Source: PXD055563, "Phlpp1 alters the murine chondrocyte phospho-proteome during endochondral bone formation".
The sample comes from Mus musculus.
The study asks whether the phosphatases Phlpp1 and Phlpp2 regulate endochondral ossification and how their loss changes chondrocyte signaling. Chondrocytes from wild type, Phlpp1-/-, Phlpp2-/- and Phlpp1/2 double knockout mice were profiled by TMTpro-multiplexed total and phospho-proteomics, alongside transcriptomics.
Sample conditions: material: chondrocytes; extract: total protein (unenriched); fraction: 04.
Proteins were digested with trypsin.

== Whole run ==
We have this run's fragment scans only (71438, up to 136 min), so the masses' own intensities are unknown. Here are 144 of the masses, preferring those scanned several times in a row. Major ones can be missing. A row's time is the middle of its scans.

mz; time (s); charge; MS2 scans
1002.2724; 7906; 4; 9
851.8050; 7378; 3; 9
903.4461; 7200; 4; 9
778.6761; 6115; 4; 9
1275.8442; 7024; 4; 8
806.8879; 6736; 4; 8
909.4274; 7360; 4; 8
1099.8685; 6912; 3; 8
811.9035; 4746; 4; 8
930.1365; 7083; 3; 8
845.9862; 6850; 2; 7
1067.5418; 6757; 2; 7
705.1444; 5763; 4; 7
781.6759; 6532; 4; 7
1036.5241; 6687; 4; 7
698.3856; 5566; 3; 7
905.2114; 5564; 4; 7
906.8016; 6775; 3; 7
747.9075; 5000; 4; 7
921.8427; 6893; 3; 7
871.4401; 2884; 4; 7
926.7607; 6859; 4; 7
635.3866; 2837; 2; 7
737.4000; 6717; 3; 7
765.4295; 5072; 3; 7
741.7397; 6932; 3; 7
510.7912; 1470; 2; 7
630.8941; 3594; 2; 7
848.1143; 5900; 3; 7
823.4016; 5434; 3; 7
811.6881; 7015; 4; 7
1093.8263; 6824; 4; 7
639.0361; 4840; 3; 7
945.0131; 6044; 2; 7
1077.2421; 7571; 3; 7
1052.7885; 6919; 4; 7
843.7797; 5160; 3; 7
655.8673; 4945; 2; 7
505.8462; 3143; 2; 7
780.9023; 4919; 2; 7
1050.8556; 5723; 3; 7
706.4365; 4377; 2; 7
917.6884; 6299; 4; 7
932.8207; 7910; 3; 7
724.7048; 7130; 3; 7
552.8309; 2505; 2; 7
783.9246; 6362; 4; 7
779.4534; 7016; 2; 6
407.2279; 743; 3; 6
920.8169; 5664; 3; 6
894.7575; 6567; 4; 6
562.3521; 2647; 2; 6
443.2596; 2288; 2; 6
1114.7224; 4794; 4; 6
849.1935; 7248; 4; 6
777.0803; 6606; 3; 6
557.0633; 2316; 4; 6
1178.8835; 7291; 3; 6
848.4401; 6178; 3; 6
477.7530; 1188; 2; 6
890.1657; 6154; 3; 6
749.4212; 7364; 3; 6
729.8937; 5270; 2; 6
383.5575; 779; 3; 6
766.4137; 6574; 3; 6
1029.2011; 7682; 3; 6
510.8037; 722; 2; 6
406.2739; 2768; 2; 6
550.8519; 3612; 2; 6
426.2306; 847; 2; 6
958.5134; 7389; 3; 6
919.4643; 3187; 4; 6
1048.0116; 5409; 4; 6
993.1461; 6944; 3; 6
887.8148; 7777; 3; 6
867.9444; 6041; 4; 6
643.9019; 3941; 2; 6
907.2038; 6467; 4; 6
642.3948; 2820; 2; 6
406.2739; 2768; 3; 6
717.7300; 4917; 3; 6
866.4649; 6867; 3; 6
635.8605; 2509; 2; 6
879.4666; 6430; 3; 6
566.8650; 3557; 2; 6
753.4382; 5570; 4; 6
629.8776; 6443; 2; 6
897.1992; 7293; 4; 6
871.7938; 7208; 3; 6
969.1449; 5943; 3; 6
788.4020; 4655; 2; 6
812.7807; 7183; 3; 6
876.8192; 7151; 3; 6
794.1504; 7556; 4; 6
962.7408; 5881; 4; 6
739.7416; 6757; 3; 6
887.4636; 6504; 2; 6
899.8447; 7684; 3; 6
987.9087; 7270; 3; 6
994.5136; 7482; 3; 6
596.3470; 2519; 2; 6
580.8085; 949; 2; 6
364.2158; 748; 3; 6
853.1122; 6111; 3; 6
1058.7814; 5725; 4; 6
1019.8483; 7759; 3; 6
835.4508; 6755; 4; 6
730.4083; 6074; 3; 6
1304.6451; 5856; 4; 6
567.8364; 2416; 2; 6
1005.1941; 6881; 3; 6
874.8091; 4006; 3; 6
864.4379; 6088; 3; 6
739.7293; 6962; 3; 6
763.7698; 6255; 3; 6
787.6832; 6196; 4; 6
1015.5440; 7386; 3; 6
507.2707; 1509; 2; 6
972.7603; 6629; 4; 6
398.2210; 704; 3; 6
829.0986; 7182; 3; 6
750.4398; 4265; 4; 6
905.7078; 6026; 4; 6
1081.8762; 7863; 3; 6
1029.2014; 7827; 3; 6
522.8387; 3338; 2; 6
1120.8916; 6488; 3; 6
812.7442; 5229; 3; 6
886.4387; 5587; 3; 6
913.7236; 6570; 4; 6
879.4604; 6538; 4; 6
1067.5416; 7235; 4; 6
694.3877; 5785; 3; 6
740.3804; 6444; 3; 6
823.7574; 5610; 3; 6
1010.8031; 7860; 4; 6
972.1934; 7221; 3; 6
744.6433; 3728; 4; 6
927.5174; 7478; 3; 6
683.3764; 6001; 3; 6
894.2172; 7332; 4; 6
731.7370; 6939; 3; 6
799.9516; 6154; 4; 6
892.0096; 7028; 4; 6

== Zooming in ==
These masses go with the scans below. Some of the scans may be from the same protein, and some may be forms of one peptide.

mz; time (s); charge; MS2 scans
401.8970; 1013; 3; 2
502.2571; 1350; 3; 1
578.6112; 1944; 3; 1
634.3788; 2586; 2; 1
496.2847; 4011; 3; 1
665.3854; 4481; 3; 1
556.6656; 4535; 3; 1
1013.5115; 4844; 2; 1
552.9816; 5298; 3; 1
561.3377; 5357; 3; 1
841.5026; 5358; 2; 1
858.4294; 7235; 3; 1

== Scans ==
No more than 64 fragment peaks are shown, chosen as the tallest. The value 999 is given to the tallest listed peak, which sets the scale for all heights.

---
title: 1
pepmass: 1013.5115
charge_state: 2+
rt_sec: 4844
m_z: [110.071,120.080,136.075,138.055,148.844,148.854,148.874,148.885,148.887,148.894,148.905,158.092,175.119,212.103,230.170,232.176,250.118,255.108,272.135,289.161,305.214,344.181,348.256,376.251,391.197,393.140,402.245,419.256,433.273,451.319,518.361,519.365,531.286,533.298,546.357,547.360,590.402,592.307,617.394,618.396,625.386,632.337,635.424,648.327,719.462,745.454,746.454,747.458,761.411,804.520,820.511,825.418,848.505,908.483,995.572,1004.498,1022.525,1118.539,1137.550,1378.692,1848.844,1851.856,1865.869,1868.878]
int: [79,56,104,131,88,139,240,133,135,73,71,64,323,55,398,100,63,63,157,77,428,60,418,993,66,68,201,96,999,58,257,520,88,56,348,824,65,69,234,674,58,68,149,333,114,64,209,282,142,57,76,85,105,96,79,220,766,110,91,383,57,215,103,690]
Peptide candidates:
  [TMTpro]-NNDLQDNYLTELNR (prob. 0.99)
From: Leucine zipper protein 1 (Luzp1, Q8R4U7)
Peak labels:
mz,ion
1022.53,y8+
305.21,whole tag
1378.69,y11+
648.33,b3+
175.12,y1+
1004.50,b6+
402.25,y3+
272.14,y2-NH3+
761.41,b4+
1118.54,b7+
136.08,imm. Y
419.26,b1+
908.48,y7+
1137.55,y9+
531.29,y4+
289.16,y2+
393.14,internal DNY
632.34,y5+
391.20,internal NYL
158.09,y1-NH3+
344.18,internal LTE
533.30,b2+

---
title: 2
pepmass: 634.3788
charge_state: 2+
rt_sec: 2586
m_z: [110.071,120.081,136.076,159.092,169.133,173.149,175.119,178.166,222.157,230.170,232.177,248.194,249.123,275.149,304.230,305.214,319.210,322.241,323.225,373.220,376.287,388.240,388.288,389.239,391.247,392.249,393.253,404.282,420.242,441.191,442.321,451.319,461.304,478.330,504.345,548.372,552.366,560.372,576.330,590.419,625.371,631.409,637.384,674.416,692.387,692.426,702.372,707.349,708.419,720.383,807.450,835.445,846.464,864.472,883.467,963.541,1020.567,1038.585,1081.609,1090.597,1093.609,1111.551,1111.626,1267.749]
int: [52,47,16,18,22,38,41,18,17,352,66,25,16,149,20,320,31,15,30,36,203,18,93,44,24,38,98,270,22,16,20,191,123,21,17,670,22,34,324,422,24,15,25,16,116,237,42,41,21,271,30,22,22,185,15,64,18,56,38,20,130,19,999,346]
Peptide candidates:
  [TMTpro]-VGDGSPK[TMTpro] (prob. 0.99)
From: Leucine zipper protein 1 (Luzp1, Q8R4U7)
Peak labels:
mz,ion
548.37,y2+
1267.75,prec+
576.33,b3+
305.21,whole tag
720.38,b5+
404.28,b1+
692.43,y4+
376.29,a1+
451.32,y1+
864.47,y6+
461.30,b2+
692.39,a5+
702.37,b5-H2O+
807.45,y5+
625.37,prec-H2O++
846.46,y6-H2O+
674.42,y4-H2O+

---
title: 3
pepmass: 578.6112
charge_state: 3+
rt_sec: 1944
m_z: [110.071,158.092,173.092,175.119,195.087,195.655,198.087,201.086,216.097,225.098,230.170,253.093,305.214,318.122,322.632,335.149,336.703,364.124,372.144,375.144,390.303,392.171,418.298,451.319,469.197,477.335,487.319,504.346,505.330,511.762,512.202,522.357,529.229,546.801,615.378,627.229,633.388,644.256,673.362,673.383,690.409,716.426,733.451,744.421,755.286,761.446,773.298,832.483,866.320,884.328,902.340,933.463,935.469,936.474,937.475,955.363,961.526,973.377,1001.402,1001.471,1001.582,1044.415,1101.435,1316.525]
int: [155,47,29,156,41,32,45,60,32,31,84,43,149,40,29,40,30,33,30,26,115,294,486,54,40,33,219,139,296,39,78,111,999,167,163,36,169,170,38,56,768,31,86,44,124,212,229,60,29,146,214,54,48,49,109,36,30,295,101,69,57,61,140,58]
Peptide candidates:
  [TMTpro]-LSQGAAEEDHGC[Carbamidomethyl]R (prob. 0.99)
From: C-type mannose receptor 2 (Mrc2, Q64449)
Peak labels:
mz,ion
529.23,y4+
690.41,b4+
418.30,b1+
505.33,b2+
973.38,y8+
392.17,y3+
773.30,y6+
487.32,b2-H2O+
902.34,y7+
761.45,b5+
644.26,y5+
633.39,b3+
615.38,b3-H2O+
175.12,y1+
110.07,imm. H
305.21,whole tag
884.33,y7-H2O+
1101.44,y10+
755.29,y6-H2O+
390.30,a1+
733.45,a5+
512.20,y4-NH3+
1044.42,y9+
832.48,b6+
201.09,internal AE
1316.53,y12+
673.38,b4-NH3+
158.09,y1-NH3+
198.09,internal SQ-H2O
744.42,b5-NH3+
253.09,internal DH
195.09,internal HG
318.12,y2-NH3+
335.15,y2+
955.36,y8-H2O+
627.23,y5-NH3+
477.34,a2+
216.10,internal SQ
225.10,internal DH-CO
961.53,b7+
322.63,y5++
173.09,internal AE-CO
375.14,y3-NH3+

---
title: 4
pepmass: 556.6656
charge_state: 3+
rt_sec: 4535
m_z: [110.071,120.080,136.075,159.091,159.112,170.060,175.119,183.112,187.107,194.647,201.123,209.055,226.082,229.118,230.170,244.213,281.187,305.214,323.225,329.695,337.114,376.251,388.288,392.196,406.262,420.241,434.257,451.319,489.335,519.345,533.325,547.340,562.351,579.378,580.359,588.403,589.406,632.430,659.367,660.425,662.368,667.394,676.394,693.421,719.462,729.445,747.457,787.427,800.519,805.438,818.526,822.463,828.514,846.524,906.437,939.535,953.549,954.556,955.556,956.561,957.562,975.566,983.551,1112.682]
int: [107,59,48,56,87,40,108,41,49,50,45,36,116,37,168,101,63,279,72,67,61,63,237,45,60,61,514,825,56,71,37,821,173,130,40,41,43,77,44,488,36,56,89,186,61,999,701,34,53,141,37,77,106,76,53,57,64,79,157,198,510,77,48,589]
Peptide candidates:
  [TMTpro]-ELLSVENQK[TMTpro] (prob. 0.99)
From: CAP-Gly domain-containing linker protein 1 (Clip1, Q922J3)
Peak labels:
mz,ion
729.45,b4-H2O+
451.32,y1+
547.34,b2+
747.46,b4+
434.26,b1+
957.56,b6-H2O+
660.43,b3+
305.21,whole tag
693.42,y3+
562.35,y2-NH3+
805.44,y4-NH3+
579.38,y2+
828.51,b5-H2O+
676.39,y3-NH3+
159.11,internal SV-CO
975.57,b6+
632.43,a3+
822.46,y4+
846.52,b5+
519.35,a2+
719.46,a4+
406.26,a1+
187.11,internal SV
201.12,internal LS
183.11,internal LS-H2O
229.12,internal VE
818.53,a5+

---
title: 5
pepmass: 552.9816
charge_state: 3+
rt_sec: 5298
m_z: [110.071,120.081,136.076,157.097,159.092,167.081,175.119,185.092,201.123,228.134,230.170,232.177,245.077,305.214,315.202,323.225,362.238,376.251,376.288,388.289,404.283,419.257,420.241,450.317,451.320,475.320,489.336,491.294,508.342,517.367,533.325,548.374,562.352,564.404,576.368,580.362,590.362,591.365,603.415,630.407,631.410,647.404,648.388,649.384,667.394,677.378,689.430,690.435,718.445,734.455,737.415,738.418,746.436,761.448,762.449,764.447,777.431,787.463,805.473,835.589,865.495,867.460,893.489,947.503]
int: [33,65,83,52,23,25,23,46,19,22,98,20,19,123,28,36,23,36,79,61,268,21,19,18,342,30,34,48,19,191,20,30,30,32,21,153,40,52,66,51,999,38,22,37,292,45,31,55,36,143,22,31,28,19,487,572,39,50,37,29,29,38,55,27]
Peptide candidates:
  [TMTpro]-VLNMMPSEK[TMTpro] (prob. 0.99)
From: Tudor-interacting repair regulator protein (Nudt16l1, Q8VHN8)
Peak labels:
mz,ion
631.41,b3+
764.45,y4+
762.45,b4+
451.32,y1+
667.39,y3+
404.28,b1+
517.37,b2+
580.36,y2+
734.46,a4+
305.21,whole tag
376.29,a1+
603.42,a3+
893.49,b5+
157.10,internal PS-CO
185.09,internal PS
649.38,y3-H2O+
562.35,y2-H2O+
865.50,a5+
746.44,y4-H2O+
167.08,internal PS-H2O
228.13,internal LN

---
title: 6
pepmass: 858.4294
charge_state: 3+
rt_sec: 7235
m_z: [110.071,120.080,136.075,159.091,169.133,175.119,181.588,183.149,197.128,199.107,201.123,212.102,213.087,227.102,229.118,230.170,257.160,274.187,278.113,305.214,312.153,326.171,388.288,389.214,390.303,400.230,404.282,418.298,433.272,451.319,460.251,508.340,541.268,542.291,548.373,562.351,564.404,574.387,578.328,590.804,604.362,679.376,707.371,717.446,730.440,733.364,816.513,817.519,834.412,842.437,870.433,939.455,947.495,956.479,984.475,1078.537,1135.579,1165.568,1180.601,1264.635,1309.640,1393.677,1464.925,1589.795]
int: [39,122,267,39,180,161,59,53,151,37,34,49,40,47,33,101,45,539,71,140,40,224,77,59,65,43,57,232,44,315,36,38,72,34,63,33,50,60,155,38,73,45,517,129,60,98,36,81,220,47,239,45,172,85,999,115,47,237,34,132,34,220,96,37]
Peptide candidates:
  [TMTpro]-IC[Carbamidomethyl]EYNPVEVSMLTC[Carbamidomethyl]LADVR (prob. 0.99)
From: Reversion-inducing cysteine-rich protein with Kazal motifs (Reck, Q9Z0J1)
Peak labels:
mz,ion
984.48,b5+
274.19,y2+
707.37,b3+
136.08,imm. Y
870.43,b4+
1165.57,y10+
418.30,b1+
326.17,internal PVE
834.41,y7+
1393.68,y12+
169.13,internal PV-CO
947.50,y8+
175.12,y1+
578.33,b2+
197.13,internal PV
305.21,whole tag
1264.64,y11+
1078.54,y9+
733.36,y6+
956.48,a5+
278.11,internal YN
390.30,a1+
389.21,y3+
212.10,internal NP
842.44,a4+
257.16,y2-NH3+
679.38,a3+
1589.80,y14+
460.25,y4+
201.12,internal VE-CO
1180.60,b7+
1309.64,b8+
229.12,internal VE

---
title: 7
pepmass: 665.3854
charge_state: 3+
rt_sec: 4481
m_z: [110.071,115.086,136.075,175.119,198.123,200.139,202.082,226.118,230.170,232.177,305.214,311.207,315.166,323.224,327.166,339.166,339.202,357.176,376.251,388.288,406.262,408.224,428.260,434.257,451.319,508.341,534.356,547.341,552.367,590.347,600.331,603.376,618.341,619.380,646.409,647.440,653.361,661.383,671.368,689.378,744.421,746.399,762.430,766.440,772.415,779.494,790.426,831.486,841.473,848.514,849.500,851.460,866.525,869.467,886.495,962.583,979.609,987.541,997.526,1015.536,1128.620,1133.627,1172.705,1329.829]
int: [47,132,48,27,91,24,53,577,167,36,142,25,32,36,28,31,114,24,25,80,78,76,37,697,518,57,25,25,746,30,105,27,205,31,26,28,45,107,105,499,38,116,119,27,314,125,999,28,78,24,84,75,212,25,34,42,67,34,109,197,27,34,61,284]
Peptide candidates:
  [TMTpro]-EPSATPQISNLTK[TMTpro] (prob. 0.99)
From: CAP-Gly domain-containing linker protein 1 (Clip1, Q922J3)
Peak labels:
mz,ion
790.43,b5+
552.37,y2+
434.26,b1+
226.12,internal PQ
451.32,y1+
689.38,b4+
772.42,b5-H2O+
866.53,y5+
618.34,b3+
1015.54,b7+
305.21,whole tag
779.49,y4+
762.43,a5+
339.20,internal PQI
997.53,b7-H2O+
661.38,a4+
671.37,b4-H2O+
600.33,b3-H2O+
198.12,internal PQ-CO
849.50,y5-NH3+
406.26,a1+
979.61,y6+
202.08,internal SN
653.36,internal PQISNL
962.58,y6-NH3+
987.54,a7+
315.17,internal ISN
590.35,a3+
327.17,internal TPQ
647.44,y3-H2O+
1128.62,b8+
869.47,b6-H2O+
534.36,y2-H2O+
357.18,internal PSAT
848.51,y5-H2O+

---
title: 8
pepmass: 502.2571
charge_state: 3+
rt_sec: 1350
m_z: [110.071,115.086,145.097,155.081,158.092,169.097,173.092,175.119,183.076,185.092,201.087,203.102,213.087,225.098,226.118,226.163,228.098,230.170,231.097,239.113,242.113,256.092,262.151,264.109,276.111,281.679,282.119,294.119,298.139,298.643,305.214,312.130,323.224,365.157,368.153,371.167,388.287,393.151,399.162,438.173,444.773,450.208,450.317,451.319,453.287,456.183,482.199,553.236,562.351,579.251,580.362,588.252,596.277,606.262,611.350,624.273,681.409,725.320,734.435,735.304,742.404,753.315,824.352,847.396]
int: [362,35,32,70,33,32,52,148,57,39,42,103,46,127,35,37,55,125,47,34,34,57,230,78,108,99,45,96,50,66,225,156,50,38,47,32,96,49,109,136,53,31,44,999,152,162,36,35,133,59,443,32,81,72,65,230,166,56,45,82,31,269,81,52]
Peptide candidates:
  SSHSGPAEATEK[TMTpro] (prob. 0.99)
From: C-type mannose receptor 2 (Mrc2, Q64449)
Peak labels:
mz,ion
451.32,y1+
580.36,y2+
110.07,imm. H
753.32,b8+
624.27,b7+
305.21,whole tag
681.41,y3+
456.18,b5+
312.13,b3+
438.17,b5-H2O+
562.35,y2-H2O+
225.10,internal SH
399.16,b4+
203.10,internal TE-CO
281.68,y2-H2O++
294.12,b3-H2O+
735.30,b8-H2O+
824.35,b9+
596.28,a7+
264.11,internal HSG-H2O
606.26,b7-H2O+
155.08,internal GP
183.08,internal AE-H2O
725.32,a8+
173.09,internal AT
298.14,internal PAE
368.15,b8-H2O++
231.10,internal TE
213.09,internal TE-H2O
282.12,internal HSG
734.44,y4-H2O+
201.09,internal AE
226.16,y1++
553.24,b6+
226.12,internal GPA
242.11,internal SGP
169.10,internal PA
145.10,internal AT-CO
371.17,a4+

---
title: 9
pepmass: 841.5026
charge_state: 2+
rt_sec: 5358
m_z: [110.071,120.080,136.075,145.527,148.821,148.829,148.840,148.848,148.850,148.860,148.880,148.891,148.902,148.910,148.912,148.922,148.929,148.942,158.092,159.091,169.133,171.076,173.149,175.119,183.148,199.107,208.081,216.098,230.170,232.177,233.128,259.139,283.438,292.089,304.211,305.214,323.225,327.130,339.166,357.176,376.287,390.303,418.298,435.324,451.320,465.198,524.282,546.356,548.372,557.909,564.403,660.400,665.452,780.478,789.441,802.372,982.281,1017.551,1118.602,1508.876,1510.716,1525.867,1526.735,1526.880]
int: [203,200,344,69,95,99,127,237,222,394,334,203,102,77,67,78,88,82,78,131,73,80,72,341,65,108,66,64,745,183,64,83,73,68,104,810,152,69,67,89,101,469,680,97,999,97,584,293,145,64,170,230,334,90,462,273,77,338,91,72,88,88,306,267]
Peptide candidates:
  [TMTpro]-LQNELDTLK[TMTpro] (prob. 0.99)
From: CAP-Gly domain-containing linker protein 1 (Clip1, Q922J3)
Peak labels:
mz,ion
451.32,y1+
305.21,whole tag
418.30,b1+
390.30,a1+
789.44,b4+
1017.55,b6+
665.45,y3+
546.36,b2+
660.40,b3+
564.40,y2+
1118.60,b7+
780.48,y4+
357.18,internal NEL
339.17,internal NEL-H2O

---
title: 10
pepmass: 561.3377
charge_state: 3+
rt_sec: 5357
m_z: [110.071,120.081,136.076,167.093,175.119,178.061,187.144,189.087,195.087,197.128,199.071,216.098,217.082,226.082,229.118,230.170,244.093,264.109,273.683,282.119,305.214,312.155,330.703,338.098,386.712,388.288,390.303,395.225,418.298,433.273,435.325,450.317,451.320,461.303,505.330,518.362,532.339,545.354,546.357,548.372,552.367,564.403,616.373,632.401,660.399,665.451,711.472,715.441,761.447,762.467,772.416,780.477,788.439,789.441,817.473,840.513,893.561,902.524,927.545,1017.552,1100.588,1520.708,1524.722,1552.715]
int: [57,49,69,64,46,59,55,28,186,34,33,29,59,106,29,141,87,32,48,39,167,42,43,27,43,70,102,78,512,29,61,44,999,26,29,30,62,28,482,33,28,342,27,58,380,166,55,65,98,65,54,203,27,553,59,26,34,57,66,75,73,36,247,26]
Same neutral mass as scan 9, in a different charge state and at about the same time. Shared peaks include that scan's b2+, b3+, b4+, b6+, y1+, y2+, y3+ and y4+.
Peptide candidates:
  [TMTpro]-LQNELDTLK[TMTpro] (prob. 0.99)
From: CAP-Gly domain-containing linker protein 1 (Clip1, Q922J3)
Peak labels:
mz,ion
451.32,y1+
789.44,b4+
418.30,b1+
546.36,b2+
660.40,b3+
564.40,y2+
780.48,y4+
305.21,whole tag
665.45,y3+
226.08,internal NE-H2O
390.30,a1+
761.45,a4+
244.09,internal NE
1017.55,b6+
1100.59,b7-H2O+
762.47,y4-H2O+
217.08,internal DT
632.40,a3+
902.52,b5+
772.42,b4-NH3+
893.56,y5+
199.07,internal DT-H2O
518.36,a2+
216.10,internal NE-CO
229.12,internal LD
189.09,internal DT-CO

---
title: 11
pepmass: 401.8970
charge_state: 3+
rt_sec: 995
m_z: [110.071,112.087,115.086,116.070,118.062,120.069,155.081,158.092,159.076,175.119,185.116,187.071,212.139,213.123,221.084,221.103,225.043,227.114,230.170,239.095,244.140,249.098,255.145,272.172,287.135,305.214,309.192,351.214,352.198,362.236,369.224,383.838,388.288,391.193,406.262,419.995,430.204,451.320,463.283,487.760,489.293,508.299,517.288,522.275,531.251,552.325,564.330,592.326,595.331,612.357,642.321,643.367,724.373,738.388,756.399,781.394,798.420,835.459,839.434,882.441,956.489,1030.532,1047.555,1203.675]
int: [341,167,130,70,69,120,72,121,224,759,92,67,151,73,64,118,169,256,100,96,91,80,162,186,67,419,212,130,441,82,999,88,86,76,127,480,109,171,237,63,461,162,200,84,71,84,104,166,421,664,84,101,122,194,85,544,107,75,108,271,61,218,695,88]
Peptide candidates:
  [TMTpro]-TGESRPPR (prob. 0.99)
From: WD repeat-containing protein 46 (Wdr46, Q9Z0H1)
Peak labels:
mz,ion
369.22,y3+
175.12,y1+
612.36,y5+
781.39,y7-NH3+
352.20,y3-NH3+
595.33,y5-NH3+
305.21,whole tag
463.28,b2+
159.08,internal GE-CO
272.17,y2+
112.09,imm. R-NH3
592.33,b3+
255.15,y2-NH3+
508.30,y4-NH3+
351.21,y3-H2O+
406.26,b1+
724.37,y6-NH3+
158.09,y1-NH3+
430.20,internal GESR
798.42,y7+
564.33,a3+
185.12,y3++
244.14,internal SR
1203.68,prec+
835.46,b5+
187.07,internal GE

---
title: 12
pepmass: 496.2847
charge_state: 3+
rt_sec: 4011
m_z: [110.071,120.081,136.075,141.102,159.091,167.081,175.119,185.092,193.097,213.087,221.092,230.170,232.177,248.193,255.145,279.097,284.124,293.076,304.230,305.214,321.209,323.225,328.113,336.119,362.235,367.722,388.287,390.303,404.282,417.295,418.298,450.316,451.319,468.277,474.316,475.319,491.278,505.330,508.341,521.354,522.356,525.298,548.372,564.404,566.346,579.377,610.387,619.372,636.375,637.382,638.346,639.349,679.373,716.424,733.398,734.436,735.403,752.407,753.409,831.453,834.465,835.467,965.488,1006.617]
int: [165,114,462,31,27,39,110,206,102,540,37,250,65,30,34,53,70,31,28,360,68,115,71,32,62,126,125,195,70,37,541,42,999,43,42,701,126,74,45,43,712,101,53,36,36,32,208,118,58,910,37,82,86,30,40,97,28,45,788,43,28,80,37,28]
Peptide candidates:
  [TMTpro]-LGYDPDAK[TMTpro] (prob. 0.99)
From: WD repeat-containing protein 46 (Wdr46, Q9Z0H1)
Peak labels:
mz,ion
451.32,y1+
637.38,y3+
753.41,b4+
522.36,y2+
475.32,b2+
418.30,b1+
213.09,internal DP
136.08,imm. Y
305.21,whole tag
610.39,a3+
185.09,internal DP-CO
390.30,a1+
367.72,y4++
619.37,y3-H2O+
193.10,internal GY-CO
734.44,y4+
505.33,y2-NH3+
328.11,internal DPD
284.12,internal PDA
279.10,internal YD
831.45,y5-H2O+
221.09,internal GY
965.49,b6+
336.12,internal GYD
716.42,y4-H2O+
735.40,b4-H2O+

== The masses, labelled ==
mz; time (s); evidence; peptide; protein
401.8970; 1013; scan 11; [TMTpro]-TGESRPPR; Wdr46
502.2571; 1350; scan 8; SSHSGPAEATEK[TMTpro]; Mrc2
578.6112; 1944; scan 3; [TMTpro]-LSQGAAEEDHGC[Carbamidomethyl]R; Mrc2
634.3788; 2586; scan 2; [TMTpro]-VGDGSPK[TMTpro]; Luzp1
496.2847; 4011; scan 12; [TMTpro]-LGYDPDAK[TMTpro]; Wdr46
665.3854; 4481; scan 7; [TMTpro]-EPSATPQISNLTK[TMTpro]; Clip1
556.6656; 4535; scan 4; [TMTpro]-ELLSVENQK[TMTpro]; Clip1
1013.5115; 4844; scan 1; [TMTpro]-NNDLQDNYLTELNR; Luzp1
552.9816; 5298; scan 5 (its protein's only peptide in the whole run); [TMTpro]-VLNMMPSEK[TMTpro]; Nudt16l1 (rests on one peptide)
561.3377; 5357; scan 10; [TMTpro]-LQNELDTLK[TMTpro]; Clip1
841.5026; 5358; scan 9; [TMTpro]-LQNELDTLK[TMTpro]; Clip1
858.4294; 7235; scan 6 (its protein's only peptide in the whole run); [TMTpro]-IC[Carbamidomethyl]EYNPVEVSMLTC[Carbamidomethyl]LADVR; Reck (rests on one peptide)

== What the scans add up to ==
- Scans 1 and 2: 2 peptides of Leucine zipper protein 1 (Luzp1, Q8R4U7). These scans cover residues 320-333 and 862-868 of its 1068 residues.
- Scans 3 and 8: 2 peptides of C-type mannose receptor 2 (Mrc2, Q64449). These scans cover residues 509-521 and 1454-1465 of its 1479 residues.
- Scans 4, 7, 9 and 10: 3 peptides of CAP-Gly domain-containing linker protein 1 (Clip1, Q922J3). These scans cover residues 177-189, 1072-1080 and 1095-1103 of its 1391 residues.
- Scans 11 and 12: 2 peptides of WD repeat-containing protein 46 (Wdr46, Q9Z0H1). These scans cover residues 51-58 and 539-546 of its 622 residues.